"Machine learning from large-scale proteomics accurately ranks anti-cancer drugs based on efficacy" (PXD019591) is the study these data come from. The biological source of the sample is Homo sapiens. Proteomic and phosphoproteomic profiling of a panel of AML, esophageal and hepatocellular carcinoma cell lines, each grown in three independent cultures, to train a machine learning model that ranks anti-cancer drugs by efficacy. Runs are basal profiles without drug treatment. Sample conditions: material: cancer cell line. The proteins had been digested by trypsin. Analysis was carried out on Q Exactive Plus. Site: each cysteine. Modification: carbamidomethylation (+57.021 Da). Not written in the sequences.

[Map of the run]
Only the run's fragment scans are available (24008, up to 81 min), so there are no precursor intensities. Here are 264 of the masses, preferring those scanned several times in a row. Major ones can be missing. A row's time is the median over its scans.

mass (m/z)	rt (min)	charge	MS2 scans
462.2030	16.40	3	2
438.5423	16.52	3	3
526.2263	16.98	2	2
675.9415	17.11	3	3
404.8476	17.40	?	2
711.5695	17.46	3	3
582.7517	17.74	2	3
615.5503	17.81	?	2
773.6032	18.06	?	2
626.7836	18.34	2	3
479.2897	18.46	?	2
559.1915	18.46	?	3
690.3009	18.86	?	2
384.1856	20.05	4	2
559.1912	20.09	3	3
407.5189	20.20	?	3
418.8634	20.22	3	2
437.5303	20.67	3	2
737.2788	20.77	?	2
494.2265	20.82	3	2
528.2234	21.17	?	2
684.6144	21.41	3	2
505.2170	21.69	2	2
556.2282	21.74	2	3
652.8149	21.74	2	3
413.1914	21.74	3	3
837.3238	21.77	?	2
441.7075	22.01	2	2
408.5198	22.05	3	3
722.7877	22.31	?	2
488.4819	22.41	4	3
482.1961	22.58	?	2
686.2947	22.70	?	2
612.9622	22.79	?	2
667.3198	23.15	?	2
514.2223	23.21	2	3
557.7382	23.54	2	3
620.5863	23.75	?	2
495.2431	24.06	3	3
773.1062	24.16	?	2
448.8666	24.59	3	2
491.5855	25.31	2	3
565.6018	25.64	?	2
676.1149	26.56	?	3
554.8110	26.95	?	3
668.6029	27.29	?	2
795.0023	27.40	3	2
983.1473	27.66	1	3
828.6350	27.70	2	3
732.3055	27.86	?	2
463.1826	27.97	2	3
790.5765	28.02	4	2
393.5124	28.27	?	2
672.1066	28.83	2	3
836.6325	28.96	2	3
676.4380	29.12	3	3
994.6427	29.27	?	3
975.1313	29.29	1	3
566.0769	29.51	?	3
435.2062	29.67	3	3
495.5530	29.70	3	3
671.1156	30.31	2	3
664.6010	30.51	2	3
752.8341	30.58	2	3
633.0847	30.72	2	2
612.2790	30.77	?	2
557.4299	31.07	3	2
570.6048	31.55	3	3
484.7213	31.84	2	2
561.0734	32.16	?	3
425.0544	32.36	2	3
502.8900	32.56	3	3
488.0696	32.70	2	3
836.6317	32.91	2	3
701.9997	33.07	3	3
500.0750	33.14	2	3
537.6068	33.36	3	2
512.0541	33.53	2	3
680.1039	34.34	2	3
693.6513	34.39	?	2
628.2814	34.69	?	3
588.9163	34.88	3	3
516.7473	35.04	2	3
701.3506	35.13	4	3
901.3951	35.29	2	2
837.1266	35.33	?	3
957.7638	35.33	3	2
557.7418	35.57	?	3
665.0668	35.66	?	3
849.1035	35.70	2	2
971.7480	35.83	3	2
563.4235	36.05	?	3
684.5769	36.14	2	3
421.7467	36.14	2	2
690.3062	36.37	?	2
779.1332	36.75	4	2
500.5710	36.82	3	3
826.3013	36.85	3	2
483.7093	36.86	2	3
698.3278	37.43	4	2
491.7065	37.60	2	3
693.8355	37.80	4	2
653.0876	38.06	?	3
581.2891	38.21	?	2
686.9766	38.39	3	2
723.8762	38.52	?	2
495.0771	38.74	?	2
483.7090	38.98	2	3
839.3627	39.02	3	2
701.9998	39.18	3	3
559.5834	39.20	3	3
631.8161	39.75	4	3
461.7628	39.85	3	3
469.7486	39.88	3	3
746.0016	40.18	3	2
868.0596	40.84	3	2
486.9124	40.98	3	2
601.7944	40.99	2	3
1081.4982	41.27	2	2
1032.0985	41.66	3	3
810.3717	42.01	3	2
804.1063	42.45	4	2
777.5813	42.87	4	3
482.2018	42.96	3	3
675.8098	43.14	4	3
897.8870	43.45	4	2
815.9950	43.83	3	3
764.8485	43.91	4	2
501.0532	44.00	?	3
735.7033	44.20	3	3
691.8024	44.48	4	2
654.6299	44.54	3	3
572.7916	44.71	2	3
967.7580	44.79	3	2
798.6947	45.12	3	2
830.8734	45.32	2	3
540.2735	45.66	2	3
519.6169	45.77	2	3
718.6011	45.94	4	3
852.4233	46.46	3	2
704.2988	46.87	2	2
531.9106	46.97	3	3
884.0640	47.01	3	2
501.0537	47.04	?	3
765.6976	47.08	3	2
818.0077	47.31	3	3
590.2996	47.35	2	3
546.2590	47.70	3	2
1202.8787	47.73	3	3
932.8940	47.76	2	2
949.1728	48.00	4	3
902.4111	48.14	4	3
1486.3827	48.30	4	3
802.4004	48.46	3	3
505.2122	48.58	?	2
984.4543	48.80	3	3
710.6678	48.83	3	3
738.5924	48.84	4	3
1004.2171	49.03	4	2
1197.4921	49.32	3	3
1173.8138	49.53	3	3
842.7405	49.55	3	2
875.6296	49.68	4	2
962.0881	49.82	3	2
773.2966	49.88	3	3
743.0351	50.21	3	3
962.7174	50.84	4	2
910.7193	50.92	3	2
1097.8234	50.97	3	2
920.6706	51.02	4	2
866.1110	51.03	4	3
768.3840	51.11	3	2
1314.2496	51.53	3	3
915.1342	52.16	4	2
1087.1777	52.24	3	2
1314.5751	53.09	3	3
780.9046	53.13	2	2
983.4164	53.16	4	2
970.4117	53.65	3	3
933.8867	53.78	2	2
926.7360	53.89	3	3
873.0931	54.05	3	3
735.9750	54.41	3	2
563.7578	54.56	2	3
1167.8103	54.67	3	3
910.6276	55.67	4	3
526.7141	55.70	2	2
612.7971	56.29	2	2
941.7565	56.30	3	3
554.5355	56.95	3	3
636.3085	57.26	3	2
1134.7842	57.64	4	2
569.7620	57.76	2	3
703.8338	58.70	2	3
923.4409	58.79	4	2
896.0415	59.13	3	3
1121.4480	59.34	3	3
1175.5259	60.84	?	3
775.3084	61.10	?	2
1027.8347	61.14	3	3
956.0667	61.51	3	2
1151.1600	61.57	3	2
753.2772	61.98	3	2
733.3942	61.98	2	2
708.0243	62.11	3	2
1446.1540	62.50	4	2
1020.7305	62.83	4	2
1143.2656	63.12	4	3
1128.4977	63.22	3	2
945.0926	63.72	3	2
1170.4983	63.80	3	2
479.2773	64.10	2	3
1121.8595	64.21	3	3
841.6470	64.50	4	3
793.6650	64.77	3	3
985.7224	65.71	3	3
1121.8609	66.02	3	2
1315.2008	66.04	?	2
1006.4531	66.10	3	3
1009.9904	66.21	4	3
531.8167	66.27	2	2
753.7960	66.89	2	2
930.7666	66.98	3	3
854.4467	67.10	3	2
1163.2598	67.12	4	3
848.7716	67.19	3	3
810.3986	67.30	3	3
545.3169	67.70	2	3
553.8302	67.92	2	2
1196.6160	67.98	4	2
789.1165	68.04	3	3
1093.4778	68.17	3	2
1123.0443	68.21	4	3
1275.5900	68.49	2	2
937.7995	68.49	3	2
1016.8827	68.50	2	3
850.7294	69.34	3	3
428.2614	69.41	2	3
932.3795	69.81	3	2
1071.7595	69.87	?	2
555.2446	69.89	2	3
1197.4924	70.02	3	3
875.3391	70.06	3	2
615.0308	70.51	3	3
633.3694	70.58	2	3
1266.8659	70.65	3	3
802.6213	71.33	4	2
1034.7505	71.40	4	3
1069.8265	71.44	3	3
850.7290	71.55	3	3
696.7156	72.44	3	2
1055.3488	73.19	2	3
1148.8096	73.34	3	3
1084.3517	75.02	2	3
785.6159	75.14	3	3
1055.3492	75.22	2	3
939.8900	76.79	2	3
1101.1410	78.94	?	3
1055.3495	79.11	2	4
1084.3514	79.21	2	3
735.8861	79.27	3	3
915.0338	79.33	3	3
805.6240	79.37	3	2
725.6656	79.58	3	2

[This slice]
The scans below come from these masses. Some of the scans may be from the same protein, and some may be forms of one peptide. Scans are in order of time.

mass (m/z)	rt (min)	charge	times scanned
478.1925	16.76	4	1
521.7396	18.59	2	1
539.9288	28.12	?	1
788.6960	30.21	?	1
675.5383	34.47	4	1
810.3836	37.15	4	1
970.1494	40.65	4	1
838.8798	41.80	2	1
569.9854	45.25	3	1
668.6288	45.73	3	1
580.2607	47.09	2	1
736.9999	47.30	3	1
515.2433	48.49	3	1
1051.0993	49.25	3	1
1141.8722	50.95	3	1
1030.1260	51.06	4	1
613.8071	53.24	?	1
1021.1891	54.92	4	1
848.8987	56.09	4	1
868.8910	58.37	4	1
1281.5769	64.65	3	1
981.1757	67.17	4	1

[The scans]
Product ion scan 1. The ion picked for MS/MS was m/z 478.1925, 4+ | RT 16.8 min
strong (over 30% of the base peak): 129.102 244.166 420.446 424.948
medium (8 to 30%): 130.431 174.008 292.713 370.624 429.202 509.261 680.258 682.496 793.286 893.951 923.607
Peak identities: y2 +PK at 244.166, y9(2+) at 509.261, y1-18 at 129.102
Possible peptides:
1. KADS(ph)DS(ph)EDKGEESKPK	doubtful, 30%
2. KADSDS(ph)EDKGEES(ph)KPK	doubtful, 15%
3. KADS(ph)DSEDKGEES(ph)KPK	doubtful, 15%
4. none of these	tentative, 40%
Protein: Chromobox protein homolog 1 (CBX1, P83916), if the peptide is right

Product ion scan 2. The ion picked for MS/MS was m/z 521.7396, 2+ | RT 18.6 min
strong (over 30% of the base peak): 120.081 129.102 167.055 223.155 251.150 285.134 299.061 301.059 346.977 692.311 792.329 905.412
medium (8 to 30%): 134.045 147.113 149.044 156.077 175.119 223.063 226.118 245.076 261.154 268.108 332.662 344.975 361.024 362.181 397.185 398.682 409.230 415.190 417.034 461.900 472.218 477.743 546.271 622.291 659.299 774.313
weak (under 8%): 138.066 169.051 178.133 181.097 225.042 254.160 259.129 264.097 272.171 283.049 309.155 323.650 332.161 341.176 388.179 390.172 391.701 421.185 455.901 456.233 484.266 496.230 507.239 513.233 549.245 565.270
Peak identities: y1 +K at 147.113, y2 +N at 261.154, y3 +C at 421.185, y5 +AG at 549.245, y7 +EN at 792.329, y8 +L at 905.412, b2 +HL at 251.150, b5 +ENA at 565.270, b6 +G at 622.291, y1-18 at 129.102, y7-18 at 774.313, b3-18 at 362.181, a2 at 223.155, parent-17(2+) at 513.233
Possible peptides:
1. HLENAGCNK	confident, 99%
Protein: Plastin-2 (LCP1, P13796)

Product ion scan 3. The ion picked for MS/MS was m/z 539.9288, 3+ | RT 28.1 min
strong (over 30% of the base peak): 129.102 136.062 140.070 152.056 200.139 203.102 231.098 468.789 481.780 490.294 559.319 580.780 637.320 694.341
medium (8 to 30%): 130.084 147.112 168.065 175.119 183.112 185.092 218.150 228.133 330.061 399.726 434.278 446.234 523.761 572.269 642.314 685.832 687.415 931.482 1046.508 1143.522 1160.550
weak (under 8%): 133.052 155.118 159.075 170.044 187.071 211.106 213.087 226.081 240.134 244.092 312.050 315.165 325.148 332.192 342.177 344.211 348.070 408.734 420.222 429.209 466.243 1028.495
Peak identities: y1 +K at 147.112, y2 +A at 218.150, y3 +N at 332.192, y4 +N at 446.234, y5 +L at 559.319, y6 +K at 687.415, y6(2+) at 344.211, y7(2+) +E at 408.734, y8 +D at 931.482, y8(2+) at 466.243, y9 +D at 1046.508, y9(2+) at 523.761, y10 +N at 1160.550, y10(2+) at 580.780, y11(2+) +L at 637.320, y12(2+) +N at 694.341, b2 +TE at 231.098, b5 +NLN at 572.269, y1-18 at 129.102, y1-17 at 130.084, y2-18 at 200.139, y3-17 at 315.165, y4-17 at 429.209, y7-18(2+) at 399.726, y9-18 at 1028.495, y10-17 at 1143.522, y12-17(2+) at 685.832, b2-18 at 213.087, a2 at 203.102, internal EN-18 at 226.081, internal NL at 228.133, internal EN at 244.092, internal NLN at 342.177
Possible peptides:
1. TENLNDDEKLNNAK	confident, 99%
Protein: Plastin-2 (LCP1, P13796)

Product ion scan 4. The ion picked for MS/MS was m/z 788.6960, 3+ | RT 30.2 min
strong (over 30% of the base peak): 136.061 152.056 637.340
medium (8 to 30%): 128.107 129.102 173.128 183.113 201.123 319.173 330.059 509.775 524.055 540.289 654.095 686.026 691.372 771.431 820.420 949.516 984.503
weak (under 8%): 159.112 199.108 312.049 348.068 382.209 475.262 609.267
Peak identities: y5 at 540.289, y6 +P at 637.340, y6(2+) at 319.173, y9 +PSK at 949.516, y9(2+) at 475.262, y15(2+) at 820.420, b2 +VT at 201.123, y10-98(2+) at 509.775, y15-98(2+) at 771.431, b2-18 at 183.113, a2 at 173.128
Possible peptides:
1. VTENGGS(ph)PQGIKS(ph)PSKPPGPNR	fairly confident, 85%
2. none of these	doubtful, 15%
Protein: Ras-responsive element-binding protein 1 (RREB1, Q92766)

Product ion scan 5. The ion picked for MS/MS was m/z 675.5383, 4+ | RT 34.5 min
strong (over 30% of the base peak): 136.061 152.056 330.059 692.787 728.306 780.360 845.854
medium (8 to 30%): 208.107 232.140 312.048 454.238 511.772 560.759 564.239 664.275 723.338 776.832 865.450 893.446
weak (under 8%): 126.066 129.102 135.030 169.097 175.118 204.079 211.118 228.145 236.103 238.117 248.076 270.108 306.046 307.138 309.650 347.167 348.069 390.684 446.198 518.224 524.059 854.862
Peak identities: y1 +R at 175.118, y2 +G at 232.140, y3 +D at 347.167, y5(2+) +RD at 309.650, y8(2+) +TGD at 446.198, y12(2+) at 664.275, y13(2+) +G at 692.787, y14(2+) +A at 728.306, y15(2+) +P at 776.832, y15(3+) at 518.224, b2 +AR at 228.145, b4 +PE at 454.238, b7 +PGD at 723.338, b8 +G at 780.360, b8(2+) at 390.684, b9 +L at 893.446, y17-98(2+) at 854.862, b2-17 at 211.118, a9 at 865.450, internal PA at 169.097, internal PGD at 270.108
Possible peptides:
1. ARPEPGDGLSS(ph)PAGGSYETGDRDDGR	leaning, 75%
2. ARPEPGDGLS(ph)SPAGGSYETGDRDDGR	doubtful, 25%
Protein: Myocyte-specific enhancer factor 2D (MEF2D, Q14814)

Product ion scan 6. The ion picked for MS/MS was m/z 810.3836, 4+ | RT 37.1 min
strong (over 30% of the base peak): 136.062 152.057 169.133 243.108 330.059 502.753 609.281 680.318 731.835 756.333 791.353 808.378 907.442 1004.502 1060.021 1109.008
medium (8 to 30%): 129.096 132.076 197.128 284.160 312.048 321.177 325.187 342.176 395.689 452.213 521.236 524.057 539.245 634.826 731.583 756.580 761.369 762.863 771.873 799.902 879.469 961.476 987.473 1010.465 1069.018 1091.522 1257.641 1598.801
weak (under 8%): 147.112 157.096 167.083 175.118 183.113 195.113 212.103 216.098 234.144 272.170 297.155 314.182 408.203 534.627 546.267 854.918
Peak identities: y1 +K at 147.112, y2 +S at 234.144, y3 +S at 321.177, y4 +S at 408.203, y6 +NS at 609.281, y7 +A at 680.318, y8 +Q at 808.378, y9 +V at 907.442, y10 +P at 1004.502, y10(2+) at 502.753, y11 +S at 1091.522, y11(2+) at 546.267, y15(2+) at 771.873, b3 +GGQ at 243.108, b4 +V at 342.176, b9 at 879.469, b19(2+) at 1010.465, y8-17 at 791.353, y8-18(2+) at 395.689, y10-17 at 987.473, y15-18(2+) at 762.863, b16-98 at 1598.801, b16-98(2+) at 799.902, b19-98(2+) at 961.476, b21-98(2+) at 1069.018, b21-18(2+) at 1109.008, a4 at 314.182, internal PV-28 at 169.133, internal PP at 195.113, internal PV at 197.128, internal QS at 216.098, internal SPV at 284.160, internal PVQ at 325.187, internal PPEQ at 452.213, internal PPEQS at 539.245
Possible peptides:
1. GGQVSLTVHGTQQVHS(ph)PPEQSPVQANSSSSK	leaning, 65%
2. GGQVSLTVHGT(ph)QQVHSPPEQSPVQANSSSSK	doubtful, 15%
3. GGQVS(ph)LTVHGTQQVHSPPEQSPVQANSSSSK	doubtful, 10%
4. GGQVSLT(ph)VHGTQQVHSPPEQSPVQANSSSSK	doubtful, 5%
Protein: MHC class II regulatory factor RFX1 (RFX1, P22670)

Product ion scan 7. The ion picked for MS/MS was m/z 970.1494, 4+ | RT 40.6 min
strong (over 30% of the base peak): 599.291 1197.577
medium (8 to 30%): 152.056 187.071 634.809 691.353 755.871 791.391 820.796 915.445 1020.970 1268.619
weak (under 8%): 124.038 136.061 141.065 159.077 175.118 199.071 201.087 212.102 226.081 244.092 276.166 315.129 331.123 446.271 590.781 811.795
Peak identities: y1 +R at 175.118, y2 +T at 276.166, y4 +AV at 446.271, y8 at 915.445, y11 +PNA at 1197.577, y11(2+) at 599.291, y12 +A at 1268.619, y12(2+) at 634.809, y13(2+) +L at 691.353, y14(2+) +E at 755.871, y15(2+) +A at 791.391, y19(2+) at 1020.970, b2 +GE at 187.071, y11-17(2+) at 590.781, b16-98(2+) at 820.796, a2 at 159.077, internal EA at 201.087, internal PN at 212.102, internal EN-18 at 226.081, internal EN at 244.092, internal NEA at 315.129, internal NES at 331.123
Possible peptides:
1. GEEDS(ph)ENESTHSGNNAVSENEAELAPNASNHMAVTR	doubtful, 25%
2. GEEDSENESTHS(ph)GNNAVSENEAELAPNASNHMAVTR	doubtful, 25%
3. GEEDSENES(ph)THSGNNAVSENEAELAPNASNHMAVTR	doubtful, 25%
4. GEEDSENEST(ph)HSGNNAVSENEAELAPNASNHMAVTR	doubtful, 10%
Protein: Ras-responsive element-binding protein 1 (RREB1, Q92766)

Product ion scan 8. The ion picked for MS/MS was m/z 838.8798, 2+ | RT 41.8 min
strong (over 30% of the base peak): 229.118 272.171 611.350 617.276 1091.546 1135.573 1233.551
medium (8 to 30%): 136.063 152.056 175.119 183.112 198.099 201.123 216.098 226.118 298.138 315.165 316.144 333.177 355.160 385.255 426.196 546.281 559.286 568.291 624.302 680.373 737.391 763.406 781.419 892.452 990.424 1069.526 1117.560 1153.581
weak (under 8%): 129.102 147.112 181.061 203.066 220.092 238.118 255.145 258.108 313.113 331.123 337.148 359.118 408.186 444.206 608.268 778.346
Peak identities: y1 +R at 175.119, y2 +P at 272.171, y3 +L at 385.255, y5 +PE at 611.350, y6 +S(ph) at 778.346, y10 at 1233.551, y10(2+) at 617.276, b2 +LD at 229.118, b4 +SQ at 444.206, y2-17 at 255.145, y6-98 at 680.373, y7-98 at 781.419, y8-18 at 990.424, y10-98 at 1135.573, y10-98(2+) at 568.291, y10-18(2+) at 608.268, b3-18 at 298.138, b4-18 at 426.196, a2 at 201.123, internal DS at 203.066, internal SQ at 216.098, internal QP at 226.118, internal QE at 258.108, internal DSQ-18 at 313.113, internal DSQ at 331.123, internal PQE-18 at 337.148, internal PQE at 355.160
Possible peptides:
1. LDSQPQETS(ph)PELPR	confident, 99%
Protein: TRAF-type zinc finger domain-containing protein 1 (TRAFD1, O14545)

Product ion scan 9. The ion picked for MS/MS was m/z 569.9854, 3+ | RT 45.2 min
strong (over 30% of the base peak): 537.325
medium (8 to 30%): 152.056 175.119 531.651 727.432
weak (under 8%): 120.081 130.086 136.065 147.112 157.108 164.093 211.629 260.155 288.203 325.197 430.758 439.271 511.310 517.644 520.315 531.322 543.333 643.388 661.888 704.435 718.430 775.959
Peak identities: y1 +R at 175.119, y2 +I at 288.203, b3 +RPA at 325.197, b4(2+) +P at 211.629, b5(2+) +P at 260.155, y1-18 at 157.108, y8-98(2+) at 439.271, y12-98(2+) at 643.388, y14-98(2+) at 727.432, b13-98(2+) at 661.888, b14-98(2+) at 718.430, parent-98(3+) at 537.325
Possible peptides:
1. RPAPPLTPGRLPS(ph)IR	fairly confident, 95%
2. RPAPPLT(ph)PGRLPSIR	doubtful, 5%
Protein: DNA-directed RNA polymerase III subunit RPC4 (POLR3D, P05423)

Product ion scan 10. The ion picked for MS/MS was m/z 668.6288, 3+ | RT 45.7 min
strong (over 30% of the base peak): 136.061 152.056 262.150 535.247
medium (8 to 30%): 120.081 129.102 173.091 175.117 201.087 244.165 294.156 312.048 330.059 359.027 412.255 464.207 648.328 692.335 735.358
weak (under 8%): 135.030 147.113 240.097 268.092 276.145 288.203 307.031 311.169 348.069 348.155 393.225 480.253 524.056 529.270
Peak identities: y1 +R at 175.117, y2 +S at 262.150, y4 +SD at 464.207, y5 +A at 535.247, y6 +L at 648.328, y7 +S at 735.358, b3 +GVH at 294.156, b4 +V at 393.225, b5 +S at 480.253, b3-18 at 276.145, a2 at 129.102, immonium F at 120.081
Possible peptides:
1. GVHVSFTTGS(ph)TDSLASDSR	doubtful, 35%
2. GVHVSFT(ph)TGSTDSLASDSR	doubtful, 20%
3. GVHVSFTTGST(ph)DSLASDSR	doubtful, 20%
4. GVHVSFTT(ph)GSTDSLASDSR	doubtful, 20%
Protein: Inactive tyrosine-protein kinase PRAG1 (PRAG1, Q86YV5)

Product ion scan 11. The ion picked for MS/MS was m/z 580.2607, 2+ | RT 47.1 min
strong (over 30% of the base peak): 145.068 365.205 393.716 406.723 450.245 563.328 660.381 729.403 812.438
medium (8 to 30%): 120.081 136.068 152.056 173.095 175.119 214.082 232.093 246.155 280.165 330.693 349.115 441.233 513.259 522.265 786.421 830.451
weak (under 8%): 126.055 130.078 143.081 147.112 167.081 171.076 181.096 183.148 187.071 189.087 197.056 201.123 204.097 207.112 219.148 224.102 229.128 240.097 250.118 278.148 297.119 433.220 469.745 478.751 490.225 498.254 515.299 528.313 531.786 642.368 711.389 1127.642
Peak identities: y1 +R at 175.119, y2 +A at 246.155, y4 +GF at 450.245, y5 +L at 563.328, y6 +P at 660.381, y6(2+) at 330.693, b3 +SGS at 232.093, y2-17 at 229.128, y4-17 at 433.220, y7-98 at 729.403, y7-98(2+) at 365.205, y8-98 at 830.451, b3-18 at 214.082, a3 at 204.097, internal ST-18 at 171.076, internal ST at 189.087, immonium F at 120.081
Possible peptides:
1. SGSTS(ph)PLGFAR	confident, 99%
Protein: Serine/threonine-protein kinase ULK1 (ULK1, O75385)

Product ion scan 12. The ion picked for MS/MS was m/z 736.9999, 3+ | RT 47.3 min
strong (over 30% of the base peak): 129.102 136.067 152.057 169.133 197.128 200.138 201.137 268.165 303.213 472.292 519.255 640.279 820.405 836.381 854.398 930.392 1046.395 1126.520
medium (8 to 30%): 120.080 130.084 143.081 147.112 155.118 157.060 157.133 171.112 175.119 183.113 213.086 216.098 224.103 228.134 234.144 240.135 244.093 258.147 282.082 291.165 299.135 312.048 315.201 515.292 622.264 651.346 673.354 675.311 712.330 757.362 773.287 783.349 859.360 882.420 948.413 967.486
Peak identities: y1 +K at 147.112, y2 +S at 234.144, y3 +G at 291.165, y5 +PM at 519.255, y7 +SS(ph) at 773.287, y10 +ASD at 1046.395, b2 +AA at 143.081, b8 at 712.330, b9 +A at 783.349, b10 +A at 854.398, b11 +L at 967.486, y1-18 at 129.102, y1-17 at 130.084, y7-98 at 675.311, y10-98 at 948.413, b4-18 at 299.135, b10-18 at 836.381, internal PAA at 240.135, internal PVA at 268.165
Possible peptides:
1. AASSPSNPAALPVASDSS(ph)PMGSK	leaning, 70%
2. AASSPSNPAALPVASDS(ph)SPMGSK	doubtful, 25%
Protein: Retinoic acid-induced protein 1 (RAI1, Q7Z5J4)

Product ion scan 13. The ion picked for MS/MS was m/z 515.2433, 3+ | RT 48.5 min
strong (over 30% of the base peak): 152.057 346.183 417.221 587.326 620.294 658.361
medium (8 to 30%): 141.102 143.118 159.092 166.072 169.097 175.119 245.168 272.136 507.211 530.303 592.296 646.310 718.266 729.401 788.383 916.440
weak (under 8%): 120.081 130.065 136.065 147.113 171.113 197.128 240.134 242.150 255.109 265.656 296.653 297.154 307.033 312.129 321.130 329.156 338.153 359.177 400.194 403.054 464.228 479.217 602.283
Peak identities: y1 +R at 175.119, y3 +GN at 346.183, y4 +A at 417.221, y5 +L at 530.303, y5(2+) at 265.656, y6 +G at 587.326, y7 +A at 658.361, y8 +A at 729.401, b6 at 718.266, y2-17 at 272.136, y3-17 at 329.156, y4-17 at 400.194, b4-98 at 321.130, b5-98 at 507.211, b6-98 at 620.294, b7-98(2+) at 359.177, b8-98 at 788.383, b10-98 at 916.440, internal PA-28 at 141.102, internal GL-28 at 143.118, internal PA at 169.097, internal GL at 171.113, internal PAA at 240.134, internal AGL at 242.150, internal PAAG at 297.154, immonium W at 159.092
Possible peptides:
1. GS(ph)GHWLPAAGLAGNR	confident, 99%
Protein: Inactive tyrosine-protein kinase PRAG1 (PRAG1, Q86YV5)

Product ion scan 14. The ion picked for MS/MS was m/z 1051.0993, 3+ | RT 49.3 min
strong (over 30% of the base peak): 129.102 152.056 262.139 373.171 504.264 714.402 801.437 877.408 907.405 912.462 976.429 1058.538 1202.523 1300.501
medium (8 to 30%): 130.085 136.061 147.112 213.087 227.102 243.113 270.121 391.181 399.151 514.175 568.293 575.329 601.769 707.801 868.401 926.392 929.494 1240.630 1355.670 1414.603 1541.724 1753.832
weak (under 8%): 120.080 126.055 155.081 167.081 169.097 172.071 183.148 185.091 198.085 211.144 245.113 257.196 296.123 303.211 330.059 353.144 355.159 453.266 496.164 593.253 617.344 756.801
Peak identities: y1 +K at 147.112, y2 +D at 262.139, y3 +E at 391.181, y4 +L at 504.264, y5 +L at 617.344, y6 +P at 714.402, y7 +S at 801.437, y8 +Q at 929.494, y9 +E at 1058.538, y16(2+) at 926.392, b2 +KK at 257.196, b2(2+) at 129.102, b5 +GFN at 575.329, b8 +GCD at 907.405, b11 +S(ph)PE at 1300.501, b13(2+) +PD at 756.801, y1-17 at 130.085, y2-17 at 245.113, y3-18 at 373.171, y8-17 at 912.462, y11-98 at 1240.630, y12-98 at 1355.670, y14-98 at 1541.724, y16-98 at 1753.832, y16-98(2+) at 877.408, b9-98 at 976.429, b11-98 at 1202.523, b11-98(2+) at 601.769, b13-98 at 1414.603, b13-98(2+) at 707.801, internal SP-18 at 167.081, internal NG at 172.071, internal PL-28 at 183.148, internal SP at 185.091, internal PL at 211.144, internal PD at 213.087, internal PE at 227.102, internal EPDG at 399.151, internal PLLE at 453.266, internal PDGED at 514.175, internal PLLED at 568.293, immonium F at 120.080
Possible peptides:
1. KKGFNGCDS(ph)PEPDGEDS(ph)LEQSPLLEDK	confident, 99%
Protein: Myocyte-specific enhancer factor 2D (MEF2D, Q14814)

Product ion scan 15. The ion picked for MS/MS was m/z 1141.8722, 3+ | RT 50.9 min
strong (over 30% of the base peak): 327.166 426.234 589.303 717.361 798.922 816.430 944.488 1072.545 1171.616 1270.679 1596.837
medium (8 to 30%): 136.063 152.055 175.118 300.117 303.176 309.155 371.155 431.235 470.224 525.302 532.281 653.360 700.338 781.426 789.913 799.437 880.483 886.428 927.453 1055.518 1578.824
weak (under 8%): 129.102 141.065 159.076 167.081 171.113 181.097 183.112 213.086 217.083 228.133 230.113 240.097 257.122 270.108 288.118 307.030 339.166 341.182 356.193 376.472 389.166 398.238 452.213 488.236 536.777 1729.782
Peak identities: y1 +R at 175.118, y2 +Q at 303.176, y3 +Q at 431.235, y4 +T at 532.281, y5 +G at 589.303, y6 +Q at 717.361, y7 +V at 816.430, y8 +Q at 944.488, y9 +Q at 1072.545, y9(2+) at 536.777, y10 +V at 1171.616, y11 +V at 1270.679, y14 +PTQ at 1596.837, y14(2+) at 798.922, b2 +AS at 159.076, b3 +E at 288.118, b4 +T at 389.166, b5 +V at 488.236, y6-17 at 700.338, y8-17 at 927.453, y9-17 at 1055.518, y14-18 at 1578.824, y14-18(2+) at 789.913, b2-18 at 141.065, b3-18 at 270.108, b4-18 at 371.155, b5-18 at 470.224, b19-98 at 1729.782, internal SE at 217.083, internal QV at 228.133, internal QT at 230.113, internal QQ at 257.122, internal PTQ-18 at 309.155, internal PTQ at 327.166, internal VQQ at 356.193, internal VPTQ at 426.234, internal PTQVV at 525.302, internal PTQVVQ at 653.360
Possible peptides:
1. ASETVSEAS(ph)PGSTASQTGVPTQVVQQVQGTQQR	leaning, 75%
2. ASETVS(ph)EASPGSTASQTGVPTQVVQQVQGTQQR	doubtful, 10%
3. none of these	doubtful, 15%
Protein: MHC class II regulatory factor RFX1 (RFX1, P22670)

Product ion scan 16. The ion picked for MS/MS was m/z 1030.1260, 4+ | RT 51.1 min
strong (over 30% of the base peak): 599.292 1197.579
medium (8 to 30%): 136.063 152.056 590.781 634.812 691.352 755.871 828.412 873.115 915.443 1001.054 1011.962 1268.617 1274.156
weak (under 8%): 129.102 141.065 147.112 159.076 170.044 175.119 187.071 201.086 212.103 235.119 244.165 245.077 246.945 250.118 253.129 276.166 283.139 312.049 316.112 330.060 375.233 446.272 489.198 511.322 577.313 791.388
Peak identities: y1 +R at 175.119, y2 +T at 276.166, y3 +V at 375.233, y4 +A at 446.272, y5 +M at 577.313, y7 +NH at 828.412, y8 +S at 915.443, y11 +PNA at 1197.579, y11(2+) at 599.292, y12 +A at 1268.617, y12(2+) at 634.812, y13(2+) +L at 691.352, y14(2+) +E at 755.871, y15(2+) +A at 791.388, b2 +GE at 187.071, b3 +E at 316.112, y11-17(2+) at 590.781, y19-98(2+) at 1011.962, a2 at 159.076, internal EA at 201.086, internal PN at 212.103, internal ED at 245.077, internal APN at 283.139
Possible peptides:
1. GEEDS(ph)ENES(ph)THS(ph)GNNAVS(ph)ENEAELAPNASNHMAVTR	doubtful, 35%
2. GEEDS(ph)ENEST(ph)HS(ph)GNNAVS(ph)ENEAELAPNASNHMAVTR	doubtful, 15%
3. GEEDS(ph)ENES(ph)T(ph)HSGNNAVS(ph)ENEAELAPNASNHMAVTR	doubtful, 15%
4. GEEDSENES(ph)T(ph)HS(ph)GNNAVS(ph)ENEAELAPNASNHMAVTR	doubtful, 15%
5. none of these	doubtful, 20%
Protein: Ras-responsive element-binding protein 1 (RREB1, Q92766)

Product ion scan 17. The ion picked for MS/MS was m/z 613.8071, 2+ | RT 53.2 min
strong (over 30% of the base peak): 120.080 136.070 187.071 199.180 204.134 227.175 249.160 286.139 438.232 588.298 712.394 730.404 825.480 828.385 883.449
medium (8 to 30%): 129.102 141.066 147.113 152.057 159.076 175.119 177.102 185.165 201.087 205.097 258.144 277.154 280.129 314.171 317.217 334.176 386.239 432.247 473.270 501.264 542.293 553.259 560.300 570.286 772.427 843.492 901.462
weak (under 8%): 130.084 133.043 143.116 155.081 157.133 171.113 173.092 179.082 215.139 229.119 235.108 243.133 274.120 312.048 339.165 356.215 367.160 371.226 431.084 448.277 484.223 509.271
Peak identities: y1 +K at 147.113, y2 +G at 204.134, y3 +L at 317.217, y8 at 828.385, b2 +GE at 187.071, b3 +V at 286.139, y1-18 at 129.102, y1-17 at 130.084, y4-98 at 386.239, y5-98 at 473.270, y6-98 at 560.300, y8-98 at 730.404, y9-98 at 843.492, b5-18 at 438.232, a2 at 159.076, a3 at 258.144, internal LGLS at 371.226
Possible peptides:
1. GEVLGLSSS(ph)LGK	leaning, 70%
2. GEVLGLSS(ph)SLGK	doubtful, 20%
3. GEVLGLS(ph)SSLGK	doubtful, 5%
Protein: BLOC-3 complex member HPS4 (HPS4, Q9NQG7)

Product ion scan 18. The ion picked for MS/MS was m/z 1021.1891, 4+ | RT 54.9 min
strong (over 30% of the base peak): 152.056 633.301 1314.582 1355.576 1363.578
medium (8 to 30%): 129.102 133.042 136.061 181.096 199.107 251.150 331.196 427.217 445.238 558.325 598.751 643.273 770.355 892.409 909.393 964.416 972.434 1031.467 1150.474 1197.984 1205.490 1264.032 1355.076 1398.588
Peak identities: y3 +PSK at 331.196, y4 +N at 445.238, y6 +GM at 633.301, y7 +H at 770.355, y9 +NF at 1031.467, y19(2+) at 1150.474, y23(2+) at 1363.578, y23(3+) at 909.393, b2 +LH at 251.150, b13(2+) at 643.273, y1-18 at 129.102, y23-98(2+) at 1314.582, y23-17(2+) at 1355.076, b9-18 at 892.409, b12-18(2+) at 598.751, internal PT-18 at 181.096, internal PT at 199.107, internal PTVE at 427.217, immonium C(cam) at 133.042, y23-17(2+) iso1 at 1355.576
Possible peptides:
1. LHGPTETSSCSGAAPTVEMDEELHYAS(ph)LNFHGMNPSK	tentative, 55%
2. LHGPTETSSCSGAAPTVEMDEELHY(ph)ASLNFHGMNPSK	doubtful, 25%
3. LHGPTETSSCSGAAPT(ph)VEMDEELHYASLNFHGMNPSK	doubtful, 5%
Protein: Myeloid cell surface antigen CD33 (CD33, P20138)

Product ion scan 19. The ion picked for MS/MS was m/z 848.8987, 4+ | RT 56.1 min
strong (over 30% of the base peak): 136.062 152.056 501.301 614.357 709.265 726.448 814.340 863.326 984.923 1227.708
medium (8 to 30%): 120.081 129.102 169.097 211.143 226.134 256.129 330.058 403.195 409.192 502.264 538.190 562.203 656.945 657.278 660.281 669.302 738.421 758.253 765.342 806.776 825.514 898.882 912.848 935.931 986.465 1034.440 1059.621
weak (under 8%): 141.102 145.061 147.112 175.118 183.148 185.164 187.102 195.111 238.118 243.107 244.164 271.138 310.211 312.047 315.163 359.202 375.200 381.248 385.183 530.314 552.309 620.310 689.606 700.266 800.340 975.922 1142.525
Peak identities: y1 +K at 147.112, y5 at 501.301, y7 +PK at 726.448, y8 +V at 825.514, y10 +SF at 1059.621, y10(2+) at 530.314, y12 +PA at 1227.708, y12(2+) at 614.357, b3 +RHD at 409.192, b13(2+) at 758.253, b14(2+) +P at 806.776, b14(3+) at 538.190, b15(2+) +L at 863.326, b16(2+) +V at 912.848, b19(3+) +ANG at 689.606, y1-18 at 129.102, b13-98(2+) at 709.265, b15-98(2+) at 814.340, b19-98(2+) at 984.923, b20-98(2+) at 1034.440, internal PA-28 at 141.102, internal SG at 145.061, internal PA at 169.097, internal PL-28 at 183.148, internal PL at 211.143, internal PAS-18 at 238.118, internal ANG at 243.107, internal PAS at 256.129, internal NGV at 271.138, internal PLV at 310.211, internal PLVA at 381.248, internal PASF at 403.195, internal PASFV at 502.264, internal PLVANG at 552.309, immonium F at 120.081
Possible peptides:
1. RHDS(ph)SGSGHS(ph)AFEPLVANGVPASFVPKPGSLK	doubtful, 25%
2. RHDSS(ph)GSGHS(ph)AFEPLVANGVPASFVPKPGSLK	doubtful, 20%
3. RHDSSGS(ph)GHS(ph)AFEPLVANGVPASFVPKPGSLK	doubtful, 15%
4. RHDS(ph)SGS(ph)GHSAFEPLVANGVPASFVPKPGSLK	doubtful, 10%
5. none of these	doubtful, 30%
Protein: Nuclear envelope pore membrane protein POM 121 (POM121, Q96HA1), if the peptide is right

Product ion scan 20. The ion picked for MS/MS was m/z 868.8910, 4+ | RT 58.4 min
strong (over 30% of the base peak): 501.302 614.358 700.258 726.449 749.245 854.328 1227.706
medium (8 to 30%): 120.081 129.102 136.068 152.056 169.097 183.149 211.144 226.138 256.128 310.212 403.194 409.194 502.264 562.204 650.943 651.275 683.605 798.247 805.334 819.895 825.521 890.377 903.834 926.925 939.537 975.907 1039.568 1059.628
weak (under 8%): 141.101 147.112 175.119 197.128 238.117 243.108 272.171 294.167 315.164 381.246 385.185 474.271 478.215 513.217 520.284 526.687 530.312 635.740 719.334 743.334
Peak identities: y1 +K at 147.112, y5 at 501.302, y7 +PK at 726.449, y8 +V at 825.521, y10 +SF at 1059.628, y10(2+) at 530.312, y12 +PA at 1227.706, y12(2+) at 614.358, y19(2+) at 939.537, b2 +RH at 294.167, b3 +D at 409.194, y1-18 at 129.102, b4-98 at 478.215, b13-98(2+) at 749.245, internal PA-28 at 141.101, internal PA at 169.097, internal PL-28 at 183.149, internal VP at 197.128, internal PL at 211.144, internal PAS-18 at 238.117, internal ANG at 243.108, internal PAS at 256.128, internal PLV at 310.212, internal PLVA at 381.246, internal PASF at 403.194, internal PASFV at 502.264, immonium F at 120.081
Possible peptides:
1. RHDS(ph)S(ph)GSGHS(ph)AFEPLVANGVPASFVPKPGSLK	doubtful, 30%
2. RHDS(ph)S(ph)GS(ph)GHSAFEPLVANGVPASFVPKPGSLK	doubtful, 25%
3. RHDS(ph)SGS(ph)GHS(ph)AFEPLVANGVPASFVPKPGSLK	doubtful, 20%
4. RHDSS(ph)GS(ph)GHS(ph)AFEPLVANGVPASFVPKPGSLK	doubtful, 10%
Protein: Nuclear envelope pore membrane protein POM 121 (POM121, Q96HA1)

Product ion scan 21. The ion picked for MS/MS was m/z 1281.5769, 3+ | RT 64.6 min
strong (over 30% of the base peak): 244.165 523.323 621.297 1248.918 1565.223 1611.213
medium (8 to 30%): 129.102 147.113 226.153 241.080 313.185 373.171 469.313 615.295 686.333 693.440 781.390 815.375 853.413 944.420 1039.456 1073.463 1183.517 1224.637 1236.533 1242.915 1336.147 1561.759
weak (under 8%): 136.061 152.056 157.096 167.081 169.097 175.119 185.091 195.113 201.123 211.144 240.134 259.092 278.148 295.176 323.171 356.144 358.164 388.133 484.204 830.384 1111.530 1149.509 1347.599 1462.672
Peak identities: y1 +K at 147.113, y2 +P at 244.165, y5 +PLS(ph) at 621.297, y10 at 1149.509, y14(2+) at 830.384, b3 +KED at 373.171, b5 +LE at 615.295, b6 +A at 686.333, b7 +E at 815.375, b8 +E at 944.420, b9 +E at 1073.463, b10 +Y at 1236.533, b28(2+) at 1611.213, y1-18 at 129.102, y2-18 at 226.153, y3-98 at 313.185, y3-98(2+) at 157.096, y5-98 at 523.323, y14-98 at 1561.759, y14-98(2+) at 781.390, y16-98(2+) at 853.413, y24-98(2+) at 1336.147, y28-98(2+) at 1565.223, b2-18 at 240.134, b3-17 at 356.144, b18-18(2+) at 1039.456, internal SP-18 at 167.081, internal SP at 185.091, internal SL at 201.123, internal PL at 211.144, internal EE-18 at 241.080, internal EE at 259.092, internal EEE at 388.133
Possible peptides:
1. KEDLEAEEEYSSLCELLGSPEQRPGMQDPLS(ph)PK isolated at M+1	fairly confident, 90%
Protein: Retinoic acid-induced protein 1 (RAI1, Q7Z5J4)

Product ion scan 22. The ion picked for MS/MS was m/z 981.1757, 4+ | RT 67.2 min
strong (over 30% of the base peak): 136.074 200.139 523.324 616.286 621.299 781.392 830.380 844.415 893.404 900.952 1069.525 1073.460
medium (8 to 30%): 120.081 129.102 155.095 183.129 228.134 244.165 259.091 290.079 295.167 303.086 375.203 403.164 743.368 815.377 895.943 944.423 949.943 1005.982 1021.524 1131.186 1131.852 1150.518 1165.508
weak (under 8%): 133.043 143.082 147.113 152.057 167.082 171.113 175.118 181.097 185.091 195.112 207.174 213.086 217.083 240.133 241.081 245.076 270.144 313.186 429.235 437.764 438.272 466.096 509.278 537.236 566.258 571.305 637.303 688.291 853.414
Peak identities: y1 +K at 147.113, y2 +P at 244.165, y5 +PLS(ph) at 621.299, y14(2+) at 830.380, b7 at 815.377, b8 +E at 944.423, b9 +E at 1073.460, b9(2+) at 537.236, y1-18 at 129.102, y3-98 at 313.186, y5-98 at 523.324, y14-98(2+) at 781.392, y16-98(2+) at 893.404, y17-98(2+) at 949.943, b2-18 at 240.133, internal LG at 171.113, internal DP-28 at 185.091, internal DP at 213.086, internal ED-28 at 217.083, internal EE-18 at 241.081, internal ED at 245.076, internal EE at 259.091, internal CE at 290.079, internal LCE at 403.164, immonium C(cam) at 133.043, immonium Y at 136.074
Possible peptides:
1. KEDLEAEEEYSSLCELLGS(ph)PEQRPGMQDPLS(ph)PK	fairly confident, 90%
Protein: Retinoic acid-induced protein 1 (RAI1, Q7Z5J4)

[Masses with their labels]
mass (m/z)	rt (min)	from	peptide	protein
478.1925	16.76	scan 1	KADS(ph)DS(ph)EDKGEESKPK (only a guess)	CBX1, if the peptide is right
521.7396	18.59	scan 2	HLENAGCNK	LCP1
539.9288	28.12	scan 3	TENLNDDEKLNNAK	LCP1
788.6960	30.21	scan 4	VTENGGS(ph)PQGIKS(ph)PSKPPGPNR	RREB1
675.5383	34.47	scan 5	ARPEPGDGLSS(ph)PAGGSYETGDRDDGR (site uncertain)	MEF2D
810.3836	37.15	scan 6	GGQVSLTVHGTQQVHS(ph)PPEQSPVQANSSSSK (site uncertain)	RFX1
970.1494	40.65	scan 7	GEEDS(ph)ENESTHSGNNAVSENEAELAPNASNHMAVTR (site uncertain)	RREB1
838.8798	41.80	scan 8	LDSQPQETS(ph)PELPR	TRAFD1
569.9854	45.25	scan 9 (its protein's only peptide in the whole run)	RPAPPLTPGRLPS(ph)IR (site uncertain)	POLR3D (rests on one peptide)
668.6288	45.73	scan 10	GVHVSFTTGS(ph)TDSLASDSR (site uncertain)	PRAG1
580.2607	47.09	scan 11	SGSTS(ph)PLGFAR	ULK1
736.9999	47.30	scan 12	AASSPSNPAALPVASDSS(ph)PMGSK (site uncertain)	RAI1
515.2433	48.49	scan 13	GS(ph)GHWLPAAGLAGNR	PRAG1
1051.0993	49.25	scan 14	KKGFNGCDS(ph)PEPDGEDS(ph)LEQSPLLEDK	MEF2D
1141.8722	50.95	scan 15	ASETVSEAS(ph)PGSTASQTGVPTQVVQQVQGTQQR (site uncertain)	RFX1
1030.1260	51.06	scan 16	GEEDS(ph)ENES(ph)THS(ph)GNNAVS(ph)ENEAELAPNASNHMAVTR (site uncertain)	RREB1
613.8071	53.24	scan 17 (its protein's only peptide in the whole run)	GEVLGLSSS(ph)LGK (site uncertain)	HPS4 (rests on one peptide)
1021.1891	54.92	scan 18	LHGPTETSSCSGAAPTVEMDEELHYAS(ph)LNFHGMNPSK (site uncertain)	CD33
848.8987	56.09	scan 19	RHDS(ph)SGSGHS(ph)AFEPLVANGVPASFVPKPGSLK (only a guess)	POM121, if the peptide is right
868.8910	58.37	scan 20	RHDS(ph)S(ph)GSGHS(ph)AFEPLVANGVPASFVPKPGSLK (site uncertain)	POM121
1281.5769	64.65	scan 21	KEDLEAEEEYSSLCELLGSPEQRPGMQDPLS(ph)PK isolated at M+1	RAI1
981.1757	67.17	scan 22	KEDLEAEEEYSSLCELLGS(ph)PEQRPGMQDPLS(ph)PK	RAI1

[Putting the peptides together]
- Scans 2 and 3: 2 peptides of Plastin-2 (LCP1, P13796). These scans cover residues 277-285 and 571-584 of its 627 residues.
- Scans 4, 7 and 16: 2 peptides of Ras-responsive element-binding protein 1 (RREB1, Q92766). These scans cover residues 30-51 and 1581-1616 of its 1687 residues.
- Scans 5 and 14: 2 peptides of Myocyte-specific enhancer factor 2D (MEF2D, Q14814). These scans cover residues 90-116 and 462-487 of its 521 residues.
- Scans 6 and 15: 2 peptides of MHC class II regulatory factor RFX1 (RFX1, P22670). These scans cover residues 112-144 and 189-219 of its 979 residues.
- Scans 10 and 13: 2 peptides of Inactive tyrosine-protein kinase PRAG1 (PRAG1, Q86YV5). These scans cover residues 750-768 and 888-902 of its 1406 residues.
- Scans 12, 21 and 22: 2 peptides of Retinoic acid-induced protein 1 (RAI1, Q7Z5J4). These scans cover residues 862-894 and 1105-1127 of its 1906 residues.